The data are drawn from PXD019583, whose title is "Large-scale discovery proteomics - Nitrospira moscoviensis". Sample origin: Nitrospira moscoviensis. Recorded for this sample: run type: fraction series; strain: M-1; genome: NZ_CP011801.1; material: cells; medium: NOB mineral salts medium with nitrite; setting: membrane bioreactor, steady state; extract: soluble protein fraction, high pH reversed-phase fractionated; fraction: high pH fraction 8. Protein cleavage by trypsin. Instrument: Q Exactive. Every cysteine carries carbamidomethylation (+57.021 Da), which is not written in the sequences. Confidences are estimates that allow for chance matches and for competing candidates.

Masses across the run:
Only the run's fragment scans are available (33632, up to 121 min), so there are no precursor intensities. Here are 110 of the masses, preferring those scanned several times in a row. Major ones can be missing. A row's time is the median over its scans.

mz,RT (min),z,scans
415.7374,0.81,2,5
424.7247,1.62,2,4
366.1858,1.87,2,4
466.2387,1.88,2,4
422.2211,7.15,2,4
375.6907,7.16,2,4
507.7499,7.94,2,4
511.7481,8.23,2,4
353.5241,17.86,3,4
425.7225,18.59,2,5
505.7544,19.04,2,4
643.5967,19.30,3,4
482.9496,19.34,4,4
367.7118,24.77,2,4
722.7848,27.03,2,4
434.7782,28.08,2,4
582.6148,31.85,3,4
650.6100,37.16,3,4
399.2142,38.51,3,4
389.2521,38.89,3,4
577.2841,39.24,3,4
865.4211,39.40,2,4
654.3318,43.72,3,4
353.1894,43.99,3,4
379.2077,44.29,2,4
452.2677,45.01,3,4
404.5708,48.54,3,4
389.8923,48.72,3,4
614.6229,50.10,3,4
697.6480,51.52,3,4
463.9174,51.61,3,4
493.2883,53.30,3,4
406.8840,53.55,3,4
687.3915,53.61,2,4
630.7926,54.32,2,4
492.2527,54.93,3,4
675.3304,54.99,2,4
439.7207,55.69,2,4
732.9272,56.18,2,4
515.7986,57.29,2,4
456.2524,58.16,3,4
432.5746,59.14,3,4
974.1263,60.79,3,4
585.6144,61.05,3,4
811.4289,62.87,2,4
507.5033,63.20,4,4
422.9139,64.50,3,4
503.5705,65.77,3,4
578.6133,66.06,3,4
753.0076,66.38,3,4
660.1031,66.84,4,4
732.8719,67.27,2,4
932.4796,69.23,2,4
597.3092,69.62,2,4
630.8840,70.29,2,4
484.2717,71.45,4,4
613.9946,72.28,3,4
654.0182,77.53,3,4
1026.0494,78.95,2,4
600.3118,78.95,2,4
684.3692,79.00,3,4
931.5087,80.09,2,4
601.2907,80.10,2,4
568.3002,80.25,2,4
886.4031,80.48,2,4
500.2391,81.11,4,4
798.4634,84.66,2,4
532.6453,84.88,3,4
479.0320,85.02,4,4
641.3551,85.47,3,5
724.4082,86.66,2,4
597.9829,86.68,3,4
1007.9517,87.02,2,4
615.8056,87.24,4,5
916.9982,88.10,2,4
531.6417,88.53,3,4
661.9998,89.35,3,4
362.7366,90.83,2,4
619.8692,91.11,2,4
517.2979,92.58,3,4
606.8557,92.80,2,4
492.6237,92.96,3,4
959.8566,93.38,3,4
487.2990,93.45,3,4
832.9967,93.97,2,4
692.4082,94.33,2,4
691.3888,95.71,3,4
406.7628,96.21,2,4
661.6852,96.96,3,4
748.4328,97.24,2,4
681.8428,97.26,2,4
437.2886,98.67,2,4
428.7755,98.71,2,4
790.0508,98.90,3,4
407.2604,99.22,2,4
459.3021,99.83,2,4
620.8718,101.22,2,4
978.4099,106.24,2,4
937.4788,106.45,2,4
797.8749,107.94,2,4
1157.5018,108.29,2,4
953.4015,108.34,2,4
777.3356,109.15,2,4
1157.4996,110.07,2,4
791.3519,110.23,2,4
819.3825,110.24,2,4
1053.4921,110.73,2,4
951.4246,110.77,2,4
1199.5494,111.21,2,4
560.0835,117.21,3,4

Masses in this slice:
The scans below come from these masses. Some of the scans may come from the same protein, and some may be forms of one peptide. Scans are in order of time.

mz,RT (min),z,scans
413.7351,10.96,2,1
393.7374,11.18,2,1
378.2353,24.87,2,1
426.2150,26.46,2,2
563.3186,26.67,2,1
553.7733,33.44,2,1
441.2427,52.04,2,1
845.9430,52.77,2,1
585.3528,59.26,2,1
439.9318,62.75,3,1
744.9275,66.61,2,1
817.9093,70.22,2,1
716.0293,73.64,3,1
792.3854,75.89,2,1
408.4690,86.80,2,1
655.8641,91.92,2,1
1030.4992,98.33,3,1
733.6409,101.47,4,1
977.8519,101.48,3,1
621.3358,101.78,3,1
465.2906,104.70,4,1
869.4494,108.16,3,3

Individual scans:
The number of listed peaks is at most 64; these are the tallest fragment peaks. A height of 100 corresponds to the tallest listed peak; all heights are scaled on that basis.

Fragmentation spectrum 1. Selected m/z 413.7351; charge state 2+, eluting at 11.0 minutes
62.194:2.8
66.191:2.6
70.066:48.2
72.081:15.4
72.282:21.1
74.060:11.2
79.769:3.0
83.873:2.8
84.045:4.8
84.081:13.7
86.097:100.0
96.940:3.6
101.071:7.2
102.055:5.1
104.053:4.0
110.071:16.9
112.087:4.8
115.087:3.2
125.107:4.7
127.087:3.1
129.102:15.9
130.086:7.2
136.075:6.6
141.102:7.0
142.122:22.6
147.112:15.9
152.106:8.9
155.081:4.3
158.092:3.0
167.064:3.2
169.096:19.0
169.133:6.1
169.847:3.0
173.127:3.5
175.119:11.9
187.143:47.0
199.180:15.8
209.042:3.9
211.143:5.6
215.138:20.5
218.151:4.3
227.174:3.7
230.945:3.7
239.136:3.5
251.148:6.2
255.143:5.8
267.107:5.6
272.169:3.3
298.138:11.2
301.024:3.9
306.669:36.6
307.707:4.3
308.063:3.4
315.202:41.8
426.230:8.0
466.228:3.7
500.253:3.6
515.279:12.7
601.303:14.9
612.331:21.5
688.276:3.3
Best match: LTPAEPAK, very strong, 99%
From: Acyl carrier protein (acpP, A0A0K2GBD2)
Ion assignments: {"70.066": "immonium P", "74.060": "immonium T", "84.045": "immonium E-H2O", "84.081": "immonium K-NH3", "86.097": "immonium L/I", "102.055": "immonium E", "129.102": "y1-H2O", "130.086": "y1-NH3", "141.102": "PA-CO internal", "147.112": "y1", "169.096": "PA internal", "187.143": "a2", "215.138": "b2", "218.151": "y2", "298.138": "PAE internal", "306.669": "y6 2+", "315.202": "y3", "426.230": "y4-H2O", "466.228": "PAEPA internal", "515.279": "y5", "612.331": "y6"}

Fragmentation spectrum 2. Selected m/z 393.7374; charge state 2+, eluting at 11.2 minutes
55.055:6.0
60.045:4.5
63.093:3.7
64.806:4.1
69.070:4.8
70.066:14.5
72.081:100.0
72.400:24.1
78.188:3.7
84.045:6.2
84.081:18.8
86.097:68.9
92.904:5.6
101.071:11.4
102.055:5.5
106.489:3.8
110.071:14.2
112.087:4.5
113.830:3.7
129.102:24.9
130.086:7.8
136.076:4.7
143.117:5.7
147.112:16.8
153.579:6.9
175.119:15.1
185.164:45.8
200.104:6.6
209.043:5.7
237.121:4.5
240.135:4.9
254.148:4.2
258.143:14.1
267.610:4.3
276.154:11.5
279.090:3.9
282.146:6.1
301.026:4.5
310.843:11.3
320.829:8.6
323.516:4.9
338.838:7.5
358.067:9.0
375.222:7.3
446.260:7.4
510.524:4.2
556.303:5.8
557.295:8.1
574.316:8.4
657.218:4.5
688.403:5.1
Best match: VLQAVEK, very strong, 99%
From: Transcriptional regulator, NifA subfamily, Fis Family (NITMOv2_4005, A0A0K2GHP8)
Ion assignments: {"72.081": "immonium V", "84.045": "immonium E-H2O", "84.081": "immonium K-NH3", "86.097": "immonium L/I", "101.071": "immonium Q", "102.055": "immonium E", "129.102": "y1-H2O", "130.086": "y1-NH3", "147.112": "y1", "185.164": "a2", "200.104": "QA internal", "258.143": "y2-H2O", "276.154": "y2", "375.222": "y3", "446.260": "y4", "556.303": "y5-H2O", "557.295": "y5-NH3", "574.316": "y5"}

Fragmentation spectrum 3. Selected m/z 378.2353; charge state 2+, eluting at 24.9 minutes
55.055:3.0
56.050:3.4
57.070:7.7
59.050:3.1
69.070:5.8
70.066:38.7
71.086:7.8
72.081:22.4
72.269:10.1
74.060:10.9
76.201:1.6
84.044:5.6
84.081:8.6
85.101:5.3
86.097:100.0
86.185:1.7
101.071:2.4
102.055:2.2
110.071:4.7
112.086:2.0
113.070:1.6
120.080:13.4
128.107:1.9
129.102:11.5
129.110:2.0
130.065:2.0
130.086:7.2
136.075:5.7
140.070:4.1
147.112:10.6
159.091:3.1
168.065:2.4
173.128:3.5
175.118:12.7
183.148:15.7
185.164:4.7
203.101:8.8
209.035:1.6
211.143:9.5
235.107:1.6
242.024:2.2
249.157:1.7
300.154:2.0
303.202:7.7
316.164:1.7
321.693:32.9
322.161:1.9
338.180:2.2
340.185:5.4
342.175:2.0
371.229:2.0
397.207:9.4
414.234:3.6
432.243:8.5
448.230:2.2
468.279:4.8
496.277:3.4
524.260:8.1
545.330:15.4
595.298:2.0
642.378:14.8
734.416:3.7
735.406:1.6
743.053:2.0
Best match: IPLEGVK, very strong, 99%
From: Putative dihydroflavonol-4-reductase (dfrA, A0A0K2G7R6)
Ion assignments: {"70.066": "immonium P", "72.081": "immonium V", "84.044": "immonium E-H2O", "84.081": "immonium K-NH3", "86.097": "immonium L/I", "102.055": "immonium E", "129.102": "y1-H2O", "130.086": "y1-NH3", "147.112": "y1", "183.148": "a2", "211.143": "b2", "300.154": "LEG internal", "303.202": "y3", "321.693": "y6 2+", "340.185": "PLE internal", "397.207": "PLEG internal", "414.234": "y4-H2O", "432.243": "y4", "496.277": "PLEGV internal", "545.330": "y5", "642.378": "y6"}

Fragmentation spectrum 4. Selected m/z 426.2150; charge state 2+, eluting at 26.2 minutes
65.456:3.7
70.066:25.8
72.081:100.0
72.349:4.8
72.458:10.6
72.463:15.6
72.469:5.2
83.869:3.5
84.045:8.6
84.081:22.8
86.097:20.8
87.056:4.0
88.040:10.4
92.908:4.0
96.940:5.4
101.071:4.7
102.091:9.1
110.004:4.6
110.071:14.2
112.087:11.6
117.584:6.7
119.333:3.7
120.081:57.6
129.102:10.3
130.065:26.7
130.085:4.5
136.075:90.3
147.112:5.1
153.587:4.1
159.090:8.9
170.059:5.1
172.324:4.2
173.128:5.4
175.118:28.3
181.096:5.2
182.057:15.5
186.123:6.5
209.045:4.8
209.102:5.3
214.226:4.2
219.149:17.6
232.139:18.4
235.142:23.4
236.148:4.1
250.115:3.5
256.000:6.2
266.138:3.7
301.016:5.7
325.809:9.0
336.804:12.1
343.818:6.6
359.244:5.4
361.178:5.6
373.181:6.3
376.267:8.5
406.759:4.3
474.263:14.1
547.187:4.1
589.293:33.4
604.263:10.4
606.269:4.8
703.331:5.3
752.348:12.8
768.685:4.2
Best match: VYDLEGR, very strong, 99%
From: Acetylornithine aminotransferase (argD, A0A0K2G7C3)
Ion assignments: {"72.081": "immonium V", "84.045": "immonium E-H2O", "86.097": "immonium L/I", "88.040": "immonium D", "112.087": "immonium R-NH3", "136.075": "immonium Y", "175.118": "y1", "232.139": "y2", "235.142": "a2", "361.178": "y3", "474.263": "y4", "589.293": "y5", "752.348": "y6"}

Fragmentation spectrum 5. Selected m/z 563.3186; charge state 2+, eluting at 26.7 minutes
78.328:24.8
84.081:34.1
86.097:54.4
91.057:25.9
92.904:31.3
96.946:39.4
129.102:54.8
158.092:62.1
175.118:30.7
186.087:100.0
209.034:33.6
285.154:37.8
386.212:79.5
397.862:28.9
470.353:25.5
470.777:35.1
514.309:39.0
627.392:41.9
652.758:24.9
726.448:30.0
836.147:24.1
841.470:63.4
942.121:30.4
Best match: NAVDVLKPGGR, very strong, 99%
From: Ribosomal RNA small subunit methyltransferase H (mraW, A0A0K2G7Z3)
Ion assignments: {"84.081": "immonium K-NH3", "86.097": "immonium L/I", "158.092": "a2", "175.118": "y1", "186.087": "b2", "285.154": "b3", "386.212": "y4", "470.777": "y9 2+", "514.309": "y5", "627.392": "y6"}

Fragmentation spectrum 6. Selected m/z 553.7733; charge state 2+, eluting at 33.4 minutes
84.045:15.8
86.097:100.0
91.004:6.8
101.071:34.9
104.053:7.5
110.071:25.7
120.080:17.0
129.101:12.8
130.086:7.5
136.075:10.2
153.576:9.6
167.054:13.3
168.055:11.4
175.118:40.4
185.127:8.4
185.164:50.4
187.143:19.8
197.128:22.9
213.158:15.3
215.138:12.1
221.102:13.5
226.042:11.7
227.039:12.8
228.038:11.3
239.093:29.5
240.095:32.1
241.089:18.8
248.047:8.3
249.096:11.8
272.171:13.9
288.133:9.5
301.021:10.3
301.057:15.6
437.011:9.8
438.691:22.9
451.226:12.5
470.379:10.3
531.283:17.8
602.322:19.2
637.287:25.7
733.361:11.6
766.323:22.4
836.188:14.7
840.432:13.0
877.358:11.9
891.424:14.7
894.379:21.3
Best match: VLQEGEFER, very strong, 99%
From: Transcriptional regulator, NifA subfamily, Fis Family (NITMOv2_4005, A0A0K2GHP8)
Ion assignments: {"84.045": "immonium E-H2O", "86.097": "immonium L/I", "101.071": "immonium Q", "120.080": "immonium F", "175.118": "y1", "185.164": "a2", "213.158": "b2", "438.691": "y7-H2O 2+", "451.226": "y3", "637.287": "y5", "766.323": "y6", "877.358": "y7-NH3", "894.379": "y7"}

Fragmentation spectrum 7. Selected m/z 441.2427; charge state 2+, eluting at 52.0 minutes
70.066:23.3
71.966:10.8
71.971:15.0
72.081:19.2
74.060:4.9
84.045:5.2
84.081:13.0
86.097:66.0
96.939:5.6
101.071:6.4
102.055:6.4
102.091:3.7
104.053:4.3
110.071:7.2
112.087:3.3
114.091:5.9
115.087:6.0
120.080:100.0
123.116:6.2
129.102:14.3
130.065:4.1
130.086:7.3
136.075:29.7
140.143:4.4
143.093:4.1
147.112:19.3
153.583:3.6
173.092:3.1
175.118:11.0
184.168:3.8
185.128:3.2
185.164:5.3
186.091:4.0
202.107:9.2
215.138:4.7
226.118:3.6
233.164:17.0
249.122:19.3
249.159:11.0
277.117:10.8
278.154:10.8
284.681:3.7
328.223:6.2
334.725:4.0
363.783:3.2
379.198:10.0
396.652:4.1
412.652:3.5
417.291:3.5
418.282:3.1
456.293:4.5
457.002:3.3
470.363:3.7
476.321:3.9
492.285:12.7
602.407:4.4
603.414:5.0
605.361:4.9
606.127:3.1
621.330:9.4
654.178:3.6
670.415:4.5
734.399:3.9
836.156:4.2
Best match: FEIITMK, very strong, 99%
From: Acetylornithine aminotransferase (argD, A0A0K2G7C3)
Ion assignments: {"74.060": "immonium T", "84.045": "immonium E-H2O", "84.081": "immonium K-NH3", "86.097": "immonium L/I", "102.055": "immonium E", "104.053": "immonium M", "120.080": "immonium F", "129.102": "y1-H2O", "130.086": "y1-NH3", "147.112": "y1", "215.138": "IT internal", "249.122": "a2", "277.117": "b2", "278.154": "y2", "328.223": "IIT internal", "379.198": "y3", "492.285": "y4", "605.361": "y5", "734.399": "y6"}

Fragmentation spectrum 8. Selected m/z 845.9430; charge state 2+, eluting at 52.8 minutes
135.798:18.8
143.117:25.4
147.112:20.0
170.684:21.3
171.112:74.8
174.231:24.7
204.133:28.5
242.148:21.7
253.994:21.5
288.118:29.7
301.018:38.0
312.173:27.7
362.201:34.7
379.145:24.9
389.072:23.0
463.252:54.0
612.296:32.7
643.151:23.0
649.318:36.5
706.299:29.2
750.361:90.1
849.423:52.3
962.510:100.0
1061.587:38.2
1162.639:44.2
Best match: VAATDATVLVTGETGTGK, very strong, 99%
From: Transcriptional regulator, NifA subfamily, Fis Family (NITMOv2_4005, A0A0K2GHP8)
Ion assignments: {"143.117": "a2", "147.112": "y1", "171.112": "b2", "204.133": "y2", "242.148": "b3", "288.118": "ATD internal", "362.201": "y4", "463.252": "y5", "612.296": "b7-H2O", "649.318": "y7", "750.361": "y8", "849.423": "y9", "962.510": "y10", "1061.587": "y11", "1162.639": "y12"}

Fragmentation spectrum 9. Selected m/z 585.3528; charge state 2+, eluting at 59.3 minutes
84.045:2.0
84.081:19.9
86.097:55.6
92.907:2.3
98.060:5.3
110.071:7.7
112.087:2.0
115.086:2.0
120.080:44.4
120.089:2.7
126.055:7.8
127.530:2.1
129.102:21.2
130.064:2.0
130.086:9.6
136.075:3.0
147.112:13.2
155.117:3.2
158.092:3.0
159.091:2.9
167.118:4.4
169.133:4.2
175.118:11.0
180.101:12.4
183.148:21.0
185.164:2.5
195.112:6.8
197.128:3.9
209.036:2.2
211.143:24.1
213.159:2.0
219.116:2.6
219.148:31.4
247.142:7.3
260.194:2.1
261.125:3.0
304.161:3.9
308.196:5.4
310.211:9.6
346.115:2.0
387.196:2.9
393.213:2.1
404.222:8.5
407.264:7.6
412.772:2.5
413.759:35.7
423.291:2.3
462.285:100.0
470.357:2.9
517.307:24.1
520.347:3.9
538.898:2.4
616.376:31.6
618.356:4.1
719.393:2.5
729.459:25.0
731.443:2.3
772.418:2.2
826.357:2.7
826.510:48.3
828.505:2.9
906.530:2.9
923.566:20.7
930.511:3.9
Best match: FVPPLVITQR, very strong, 99%
From: Acetylornithine aminotransferase (argD, A0A0K2G7C3)
Ion assignments: {"84.045": "immonium Q-NH3", "86.097": "immonium L/I", "112.087": "immonium R-NH3", "120.080": "immonium F", "158.092": "y1-NH3", "167.118": "PP-CO internal", "169.133": "VP-CO internal", "175.118": "y1", "183.148": "PL-CO internal", "185.164": "LV-CO internal", "195.112": "PP internal", "197.128": "VP internal", "211.143": "PL internal", "213.159": "LV internal", "219.148": "a2", "247.142": "b2", "308.196": "PPL internal", "310.211": "PLV internal", "387.196": "y3-NH3", "404.222": "y3", "407.264": "VPPL internal", "413.759": "y7 2+", "462.285": "y8 2+", "517.307": "y4", "520.347": "PPLVI internal", "616.376": "y5", "729.459": "y6", "826.510": "y7", "906.530": "y8-NH3", "923.566": "y8"}

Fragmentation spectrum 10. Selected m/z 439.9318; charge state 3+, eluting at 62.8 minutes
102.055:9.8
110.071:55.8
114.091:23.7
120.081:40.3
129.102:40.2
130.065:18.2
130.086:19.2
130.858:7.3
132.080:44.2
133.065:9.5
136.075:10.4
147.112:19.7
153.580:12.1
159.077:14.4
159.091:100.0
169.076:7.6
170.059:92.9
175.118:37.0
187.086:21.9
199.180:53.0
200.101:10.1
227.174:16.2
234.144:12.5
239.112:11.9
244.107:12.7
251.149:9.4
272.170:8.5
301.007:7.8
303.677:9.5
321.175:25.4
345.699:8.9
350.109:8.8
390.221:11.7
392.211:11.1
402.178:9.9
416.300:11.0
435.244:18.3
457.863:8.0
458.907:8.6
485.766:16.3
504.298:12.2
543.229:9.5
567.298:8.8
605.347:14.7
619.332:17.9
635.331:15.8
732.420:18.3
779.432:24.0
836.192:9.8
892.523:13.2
Best match: IIQALAEYLKR, very strong, 99%
From: Acyl carrier protein (acpP, A0A0K2GBD2)
Ion assignments: {"102.055": "immonium E", "136.075": "immonium Y", "175.118": "y1", "199.180": "a2", "227.174": "b2", "345.699": "y5-H2O 2+", "390.221": "y6 2+", "416.300": "y3", "779.432": "y6", "892.523": "y7"}

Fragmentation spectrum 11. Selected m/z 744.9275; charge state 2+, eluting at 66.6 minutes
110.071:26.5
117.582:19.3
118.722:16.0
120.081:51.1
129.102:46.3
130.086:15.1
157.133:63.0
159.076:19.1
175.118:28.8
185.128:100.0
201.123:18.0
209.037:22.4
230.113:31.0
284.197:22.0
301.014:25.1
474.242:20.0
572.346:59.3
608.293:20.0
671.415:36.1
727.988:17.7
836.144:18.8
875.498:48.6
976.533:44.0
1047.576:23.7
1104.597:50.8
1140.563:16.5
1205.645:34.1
Best match: ALVTGATGFVGAAVVR, very strong, 99%
From: Putative dihydroflavonol-4-reductase (dfrA, A0A0K2G7R6)
Ion assignments: {"120.081": "immonium F", "157.133": "a2", "159.076": "TG internal", "175.118": "y1", "185.128": "b2", "201.123": "VT internal", "230.113": "TGA internal", "284.197": "b3", "572.346": "y6", "671.415": "y7", "875.498": "y9", "976.533": "y10", "1047.576": "y11", "1104.597": "y12", "1205.645": "y13"}

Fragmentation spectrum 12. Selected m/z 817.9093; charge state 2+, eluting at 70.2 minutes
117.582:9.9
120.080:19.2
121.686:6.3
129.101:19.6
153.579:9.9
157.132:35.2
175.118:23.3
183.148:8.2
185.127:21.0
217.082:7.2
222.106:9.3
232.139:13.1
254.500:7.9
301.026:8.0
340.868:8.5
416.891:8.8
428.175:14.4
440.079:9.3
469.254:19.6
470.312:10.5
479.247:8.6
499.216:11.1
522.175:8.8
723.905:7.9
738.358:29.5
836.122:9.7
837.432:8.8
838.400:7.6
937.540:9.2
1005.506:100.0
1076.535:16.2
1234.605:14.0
Best match: AISEGTAPAVGPDFFR, very strong, 99%
From: Transcriptional regulator, NifA subfamily, Fis Family (NITMOv2_4005, A0A0K2GHP8)
Ion assignments: {"120.080": "immonium F", "157.132": "a2", "175.118": "y1", "185.127": "b2", "217.082": "SE internal", "469.254": "y3", "738.358": "y6", "837.432": "y7", "1005.506": "y9", "1076.535": "y10", "1234.605": "y12"}

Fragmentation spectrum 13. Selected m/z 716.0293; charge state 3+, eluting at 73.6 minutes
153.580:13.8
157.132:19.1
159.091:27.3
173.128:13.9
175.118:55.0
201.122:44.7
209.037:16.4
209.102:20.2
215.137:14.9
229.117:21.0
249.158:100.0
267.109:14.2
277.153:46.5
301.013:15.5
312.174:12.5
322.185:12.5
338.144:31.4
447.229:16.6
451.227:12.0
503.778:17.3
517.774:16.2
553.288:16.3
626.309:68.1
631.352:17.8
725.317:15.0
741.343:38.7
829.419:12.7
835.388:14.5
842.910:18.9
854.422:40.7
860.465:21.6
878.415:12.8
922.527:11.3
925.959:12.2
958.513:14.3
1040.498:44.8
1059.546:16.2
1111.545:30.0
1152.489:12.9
Best match: YILAHELGHAWLDWQHR at M+1, very strong, 99%
From: IrrE N-terminal-like domain-containing protein (NITMOv2_4414, A0A0K2GIU4)
Ion assignments: {"159.091": "immonium W", "175.118": "y1", "201.122": "LD-CO internal", "209.102": "AH internal", "229.117": "LD internal", "249.158": "a2", "267.109": "HE internal", "277.153": "b2", "312.174": "y2", "322.185": "LAH internal", "338.144": "AHE internal", "451.227": "LAHE internal", "517.774": "b9 2+", "553.288": "b10 2+", "626.309": "y4", "741.343": "y5", "842.910": "y13 2+", "854.422": "y6", "878.415": "y14 2+", "925.959": "y15-H2O 2+", "1040.498": "y7", "1111.545": "y8"}

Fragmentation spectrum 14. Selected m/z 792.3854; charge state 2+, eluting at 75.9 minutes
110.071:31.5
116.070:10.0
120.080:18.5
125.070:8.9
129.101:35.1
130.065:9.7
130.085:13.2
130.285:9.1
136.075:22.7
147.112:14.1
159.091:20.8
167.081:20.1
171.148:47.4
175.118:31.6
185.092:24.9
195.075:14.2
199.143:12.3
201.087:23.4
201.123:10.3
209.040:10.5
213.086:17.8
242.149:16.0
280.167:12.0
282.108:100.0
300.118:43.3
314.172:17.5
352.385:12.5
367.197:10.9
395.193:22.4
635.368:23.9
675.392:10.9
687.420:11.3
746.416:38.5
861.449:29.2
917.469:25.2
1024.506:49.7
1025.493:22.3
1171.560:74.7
Best match: DPSIFYDVNVTGTR, very strong, 99%
From: Putative dihydroflavonol-4-reductase (dfrA, A0A0K2G7R6)
Ion assignments: {"120.080": "immonium F", "136.075": "immonium Y", "175.118": "y1", "185.092": "a2", "195.075": "b2-H2O", "201.123": "SI internal", "213.086": "b2", "282.108": "b3-H2O", "300.118": "b3", "395.193": "b4-H2O", "746.416": "y7", "861.449": "y8", "1024.506": "y9", "1171.560": "y10"}

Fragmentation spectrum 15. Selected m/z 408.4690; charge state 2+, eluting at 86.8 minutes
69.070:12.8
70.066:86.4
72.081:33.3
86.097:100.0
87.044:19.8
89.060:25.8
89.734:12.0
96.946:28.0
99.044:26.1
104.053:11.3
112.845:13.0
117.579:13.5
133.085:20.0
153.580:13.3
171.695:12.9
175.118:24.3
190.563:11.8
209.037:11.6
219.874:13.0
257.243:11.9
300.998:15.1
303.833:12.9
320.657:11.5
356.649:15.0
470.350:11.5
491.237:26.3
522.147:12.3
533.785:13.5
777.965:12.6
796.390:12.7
Best match: none found

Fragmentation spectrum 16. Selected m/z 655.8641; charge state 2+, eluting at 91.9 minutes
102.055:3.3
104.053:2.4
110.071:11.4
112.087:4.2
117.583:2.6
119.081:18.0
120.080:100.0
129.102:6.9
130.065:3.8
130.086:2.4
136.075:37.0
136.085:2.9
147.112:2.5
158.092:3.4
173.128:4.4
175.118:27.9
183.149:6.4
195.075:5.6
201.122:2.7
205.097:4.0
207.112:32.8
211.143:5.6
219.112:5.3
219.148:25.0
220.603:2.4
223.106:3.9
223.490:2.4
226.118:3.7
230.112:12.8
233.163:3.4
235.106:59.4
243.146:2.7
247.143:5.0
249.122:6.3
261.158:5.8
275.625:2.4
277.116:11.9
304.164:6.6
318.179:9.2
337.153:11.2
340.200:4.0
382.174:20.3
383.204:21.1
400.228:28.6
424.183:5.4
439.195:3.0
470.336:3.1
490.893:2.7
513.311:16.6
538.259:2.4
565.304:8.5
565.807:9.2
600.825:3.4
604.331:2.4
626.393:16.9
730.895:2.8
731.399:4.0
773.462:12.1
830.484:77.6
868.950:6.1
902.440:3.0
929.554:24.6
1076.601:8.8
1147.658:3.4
Best match: YAFVGFLLPGAR, very strong, 99%
From: Transcriptional regulator, NifA subfamily, Fis Family (NITMOv2_4005, A0A0K2GHP8)
Ion assignments: {"112.087": "immonium R-NH3", "120.080": "immonium F", "136.075": "immonium Y", "158.092": "y1-NH3", "175.118": "y1", "183.149": "LP-CO internal", "205.097": "GF internal", "207.112": "a2", "211.143": "LP internal", "219.112": "AF internal", "219.148": "FV-CO internal", "226.118": "PGA internal", "233.163": "FL-CO internal", "235.106": "b2", "247.143": "FV internal", "261.158": "FL internal", "304.164": "FVG internal", "318.179": "AFV internal", "382.174": "b3", "383.204": "y4-NH3", "400.228": "y4", "513.311": "y5", "538.259": "b5", "626.393": "y6", "773.462": "y7", "830.484": "y8", "929.554": "y9", "1147.658": "y11"}

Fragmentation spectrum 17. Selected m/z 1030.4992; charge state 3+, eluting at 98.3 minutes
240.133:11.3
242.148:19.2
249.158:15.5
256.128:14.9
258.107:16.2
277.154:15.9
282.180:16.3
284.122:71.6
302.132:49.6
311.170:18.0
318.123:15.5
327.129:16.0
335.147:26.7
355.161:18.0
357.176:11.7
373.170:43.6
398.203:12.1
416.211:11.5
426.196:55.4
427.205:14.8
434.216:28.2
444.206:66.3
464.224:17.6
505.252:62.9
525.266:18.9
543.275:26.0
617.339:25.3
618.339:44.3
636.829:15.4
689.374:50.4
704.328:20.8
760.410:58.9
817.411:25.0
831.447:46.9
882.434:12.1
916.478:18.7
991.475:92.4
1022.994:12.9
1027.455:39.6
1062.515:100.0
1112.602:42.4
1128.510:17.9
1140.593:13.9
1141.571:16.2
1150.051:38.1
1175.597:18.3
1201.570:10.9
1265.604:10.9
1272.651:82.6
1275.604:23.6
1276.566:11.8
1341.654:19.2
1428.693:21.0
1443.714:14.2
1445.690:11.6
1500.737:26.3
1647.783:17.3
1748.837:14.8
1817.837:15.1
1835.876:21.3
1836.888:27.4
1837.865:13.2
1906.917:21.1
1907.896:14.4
Best match: DSVAAVFTPGTHASTFGGNPLACAAALAVCR, very strong, 99%
From: Acetylornithine aminotransferase (argD, A0A0K2G7C3)
Ion assignments: {"242.148": "VAA internal", "256.128": "TPG internal", "282.180": "PLA internal", "284.122": "b3-H2O", "302.132": "b3", "318.123": "y2-NH3", "335.147": "y2", "355.161": "b4-H2O", "357.176": "TPGT internal", "373.170": "b4", "416.211": "a5", "426.196": "b5-H2O", "434.216": "y3", "444.206": "b5", "464.224": "PGTHA internal", "505.252": "y4", "525.266": "b6-H2O", "543.275": "b6", "618.339": "y5", "636.829": "y12 2+", "689.374": "y6", "760.410": "y7", "831.447": "y8", "991.475": "y9", "1062.515": "y10", "1150.051": "y23 2+", "1175.597": "y11", "1265.604": "y25-NH3 2+", "1272.651": "y12", "1443.714": "y14", "1500.737": "y15", "1748.837": "y17", "1817.837": "b19", "1835.876": "y18", "1836.888": "y18 iso1", "1906.917": "y19"}

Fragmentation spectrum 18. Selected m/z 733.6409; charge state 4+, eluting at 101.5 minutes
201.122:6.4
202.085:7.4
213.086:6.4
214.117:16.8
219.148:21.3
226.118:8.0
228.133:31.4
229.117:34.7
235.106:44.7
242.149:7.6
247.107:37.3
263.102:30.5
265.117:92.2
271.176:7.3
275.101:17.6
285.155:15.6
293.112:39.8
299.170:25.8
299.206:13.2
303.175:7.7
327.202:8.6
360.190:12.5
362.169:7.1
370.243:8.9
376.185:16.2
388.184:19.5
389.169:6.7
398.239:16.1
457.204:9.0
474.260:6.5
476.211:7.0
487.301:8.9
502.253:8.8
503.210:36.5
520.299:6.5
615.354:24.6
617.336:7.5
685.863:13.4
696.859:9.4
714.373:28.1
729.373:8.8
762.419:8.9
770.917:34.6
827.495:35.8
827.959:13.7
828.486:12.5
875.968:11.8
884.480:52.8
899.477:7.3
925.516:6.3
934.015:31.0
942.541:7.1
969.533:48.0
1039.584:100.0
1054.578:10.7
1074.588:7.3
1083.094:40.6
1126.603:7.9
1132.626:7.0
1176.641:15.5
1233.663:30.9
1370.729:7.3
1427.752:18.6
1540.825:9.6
Best match: EYIDFVGGIAVNILGHGHPDLVQAIQR, very strong, 99%
From: Acetylornithine aminotransferase (argD, A0A0K2G7C3)
Ion assignments: {"201.122": "ID-CO internal", "213.086": "PD internal", "214.117": "VN internal", "228.133": "NI internal", "229.117": "ID internal", "235.106": "DF-CO internal", "242.149": "IQ internal", "263.102": "DF internal", "265.117": "a2", "275.101": "b2-H2O", "285.155": "AVN internal", "293.112": "b2", "299.170": "VQA internal", "303.175": "y2", "327.202": "VNI internal", "362.169": "DFV internal", "376.185": "IDF internal", "388.184": "b3-H2O", "389.169": "GHGH internal", "398.239": "IAVN internal", "487.301": "y4", "503.210": "b4-H2O", "520.299": "y9 2+", "615.354": "y5", "617.336": "y11 2+", "685.863": "y12 2+", "714.373": "y13 2+", "770.917": "y14 2+", "875.968": "y16-NH3 2+", "884.480": "y16 2+", "934.015": "y17 2+", "942.541": "y8", "969.533": "y18 2+", "1039.584": "y9", "1054.578": "y20 2+", "1074.588": "y21-NH3 2+", "1083.094": "y21 2+", "1132.626": "y22 2+", "1176.641": "y10", "1233.663": "y11", "1370.729": "y12", "1427.752": "y13", "1540.825": "y14"}

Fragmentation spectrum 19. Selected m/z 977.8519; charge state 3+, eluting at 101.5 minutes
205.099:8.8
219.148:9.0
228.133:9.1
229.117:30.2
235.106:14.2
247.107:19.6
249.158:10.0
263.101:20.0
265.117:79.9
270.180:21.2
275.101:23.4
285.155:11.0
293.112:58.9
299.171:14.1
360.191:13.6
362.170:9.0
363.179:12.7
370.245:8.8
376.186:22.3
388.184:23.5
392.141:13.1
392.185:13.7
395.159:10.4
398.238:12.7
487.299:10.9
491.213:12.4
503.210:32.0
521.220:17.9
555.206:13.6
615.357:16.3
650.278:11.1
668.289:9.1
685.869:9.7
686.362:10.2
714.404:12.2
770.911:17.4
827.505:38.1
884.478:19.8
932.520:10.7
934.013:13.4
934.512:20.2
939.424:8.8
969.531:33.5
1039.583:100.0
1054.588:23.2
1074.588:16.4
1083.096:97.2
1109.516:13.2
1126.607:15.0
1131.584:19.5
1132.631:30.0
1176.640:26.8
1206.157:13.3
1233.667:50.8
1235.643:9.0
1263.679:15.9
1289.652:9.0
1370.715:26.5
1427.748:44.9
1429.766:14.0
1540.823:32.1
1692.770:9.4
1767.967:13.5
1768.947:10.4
The same neutral mass as scan 18, in a different charge state and at about the same time. Recurring here: that scan's y14, y14 2+, y16 2+, y17 2+, y18 2+, y20 2+, y21 2+ and y22 2+.
Best match: EYIDFVGGIAVNILGHGHPDLVQAIQR, very strong, 99%
From: Acetylornithine aminotransferase (argD, A0A0K2G7C3)
Ion assignments: {"228.133": "NI internal", "229.117": "ID internal", "235.106": "DF-CO internal", "263.101": "DF internal", "265.117": "a2", "275.101": "b2-H2O", "285.155": "AVN internal", "293.112": "b2", "299.171": "VQA internal", "362.170": "DFV internal", "376.186": "IDF internal", "388.184": "b3-H2O", "398.238": "IAVN internal", "487.299": "y4", "503.210": "b4-H2O", "521.220": "b4", "615.357": "y5", "650.278": "b5-H2O", "668.289": "b5", "685.869": "y12 2+", "770.911": "y14 2+", "827.505": "y7", "884.478": "y16 2+", "934.013": "y17 2+", "934.512": "y17 2+ iso1", "969.531": "y18 2+", "1039.583": "y9", "1054.588": "y20 2+", "1074.588": "y21-NH3 2+", "1083.096": "y21 2+", "1132.631": "y22 2+", "1176.640": "y10", "1206.157": "y23 2+", "1233.667": "y11", "1263.679": "y24 2+", "1370.715": "y12", "1427.748": "y13", "1540.823": "y14", "1767.967": "y16"}

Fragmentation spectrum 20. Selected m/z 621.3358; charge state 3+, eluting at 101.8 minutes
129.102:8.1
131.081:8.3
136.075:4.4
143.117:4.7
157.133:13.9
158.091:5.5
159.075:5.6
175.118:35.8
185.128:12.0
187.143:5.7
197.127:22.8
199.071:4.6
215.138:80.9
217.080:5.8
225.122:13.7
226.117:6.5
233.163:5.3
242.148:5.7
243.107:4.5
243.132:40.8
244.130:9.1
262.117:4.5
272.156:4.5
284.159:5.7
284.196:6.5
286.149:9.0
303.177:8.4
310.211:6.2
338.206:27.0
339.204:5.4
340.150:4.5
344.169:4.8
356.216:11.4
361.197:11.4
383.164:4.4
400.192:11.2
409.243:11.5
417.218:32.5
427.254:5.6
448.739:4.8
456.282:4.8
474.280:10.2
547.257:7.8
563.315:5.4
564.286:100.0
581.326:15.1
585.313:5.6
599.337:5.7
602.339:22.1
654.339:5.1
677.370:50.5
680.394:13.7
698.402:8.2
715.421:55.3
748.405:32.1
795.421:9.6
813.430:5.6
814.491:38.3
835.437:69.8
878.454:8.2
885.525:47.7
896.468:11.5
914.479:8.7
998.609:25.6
Best match: EIDKLVDTLSAIFNQR, very strong, 99%
From: Acetylornithine aminotransferase (argD, A0A0K2G7C3)
Ion assignments: {"131.081": "SA-CO internal", "157.133": "AI-CO internal", "158.091": "y1-NH3", "159.075": "SA internal", "175.118": "y1", "185.128": "AI internal", "199.071": "DT-H2O internal", "215.138": "a2", "217.080": "DT internal", "225.122": "b2-H2O", "243.107": "NQ internal", "243.132": "b2", "244.130": "DK internal", "262.117": "FN internal", "272.156": "LSA internal", "286.149": "y2-NH3", "303.177": "y2", "340.150": "b3-H2O", "400.192": "y3-NH3", "417.218": "y3", "448.739": "b8-H2O 2+", "456.282": "DKLV internal", "547.257": "y4-NH3", "564.286": "y4", "581.326": "b5-H2O", "599.337": "b5", "677.370": "y5", "680.394": "b6-H2O", "698.402": "b6", "748.405": "y6", "795.421": "b7-H2O", "813.430": "b7", "835.437": "y7", "896.468": "b8-H2O", "914.479": "b8"}
Probable second peptide in the scan: ELLAVLQLWR, 2+, precursor 620.87. Ions: b3 356.216, y2 361.197, b4 427.254, y3 474.280, y4 602.339, y5 715.421, y6 814.491, y7 885.525, y8 998.609

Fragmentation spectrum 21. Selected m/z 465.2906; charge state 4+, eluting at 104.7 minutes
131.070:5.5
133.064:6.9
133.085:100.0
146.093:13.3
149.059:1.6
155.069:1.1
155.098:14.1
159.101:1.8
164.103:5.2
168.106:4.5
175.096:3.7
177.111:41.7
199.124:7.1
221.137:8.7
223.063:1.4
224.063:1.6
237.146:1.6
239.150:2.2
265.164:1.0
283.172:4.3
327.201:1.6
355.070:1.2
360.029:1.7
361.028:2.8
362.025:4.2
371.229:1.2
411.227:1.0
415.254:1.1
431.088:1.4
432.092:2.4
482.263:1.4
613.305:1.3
Best match: unidentified

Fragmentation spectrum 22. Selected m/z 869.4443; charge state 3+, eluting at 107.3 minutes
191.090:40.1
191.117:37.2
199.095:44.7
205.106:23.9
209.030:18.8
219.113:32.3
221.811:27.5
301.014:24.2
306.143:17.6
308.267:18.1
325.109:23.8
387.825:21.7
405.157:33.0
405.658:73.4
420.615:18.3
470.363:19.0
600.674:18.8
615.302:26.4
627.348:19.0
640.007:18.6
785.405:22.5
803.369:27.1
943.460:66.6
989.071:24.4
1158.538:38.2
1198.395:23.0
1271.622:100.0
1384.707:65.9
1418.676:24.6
Best match: no confident match

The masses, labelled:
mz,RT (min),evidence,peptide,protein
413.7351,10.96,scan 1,LTPAEPAK,acpP
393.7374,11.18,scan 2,VLQAVEK,"Transcriptional regulator, NifA subfamily, Fis Family (A0A0K2GHP8)"
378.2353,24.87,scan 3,IPLEGVK,dfrA
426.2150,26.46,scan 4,VYDLEGR,argD
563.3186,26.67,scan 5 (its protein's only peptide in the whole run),NAVDVLKPGGR,mraW (rests on one peptide)
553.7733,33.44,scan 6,VLQEGEFER,"Transcriptional regulator, NifA subfamily, Fis Family (A0A0K2GHP8)"
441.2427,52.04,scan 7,FEIITMK,argD
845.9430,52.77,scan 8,VAATDATVLVTGETGTGK,"Transcriptional regulator, NifA subfamily, Fis Family (A0A0K2GHP8)"
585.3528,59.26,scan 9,FVPPLVITQR,argD
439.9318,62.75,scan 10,IIQALAEYLKR,acpP
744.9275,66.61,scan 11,ALVTGATGFVGAAVVR,dfrA
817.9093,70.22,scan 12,AISEGTAPAVGPDFFR,"Transcriptional regulator, NifA subfamily, Fis Family (A0A0K2GHP8)"
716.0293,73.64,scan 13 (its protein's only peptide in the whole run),YILAHELGHAWLDWQHR at M+1,IrrE N-terminal-like domain-containing protein (A0A0K2GIU4) (rests on one peptide)
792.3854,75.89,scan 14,DPSIFYDVNVTGTR,dfrA
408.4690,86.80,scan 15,unknown,-
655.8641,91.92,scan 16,YAFVGFLLPGAR,"Transcriptional regulator, NifA subfamily, Fis Family (A0A0K2GHP8)"
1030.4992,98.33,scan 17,DSVAAVFTPGTHASTFGGNPLACAAALAVCR,argD
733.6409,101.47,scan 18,EYIDFVGGIAVNILGHGHPDLVQAIQR,argD
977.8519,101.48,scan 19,EYIDFVGGIAVNILGHGHPDLVQAIQR,argD
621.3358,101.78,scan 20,EIDKLVDTLSAIFNQR,argD
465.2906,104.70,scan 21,unknown,-
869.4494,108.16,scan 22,unknown,-

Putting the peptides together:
- Scans 1 and 10: 2 peptides of Acyl carrier protein (acpP, A0A0K2GBD2). These scans cover residues 10-20 and 79-86 of its 104 residues.
- Scans 2, 6, 8, 12 and 16: 5 peptides of Transcriptional regulator, NifA subfamily, Fis Family (NITMOv2_4005, A0A0K2GHP8). These scans cover residues 56-67, 188-203, 500-524 and 605-613 of its 797 residues.
- Scans 3, 11 and 14: 3 peptides of Putative dihydroflavonol-4-reductase (dfrA, A0A0K2G7R6). These scans cover residues 3-18, 81-94 and 280-286 of its 327 residues.
- Scans 4, 7, 9, 17, 18, 19 and 20: 6 peptides of Acetylornithine aminotransferase (argD, A0A0K2G7C3). These scans cover residues 33-66, 129-135, 267-297 and 371-396 of its 405 residues.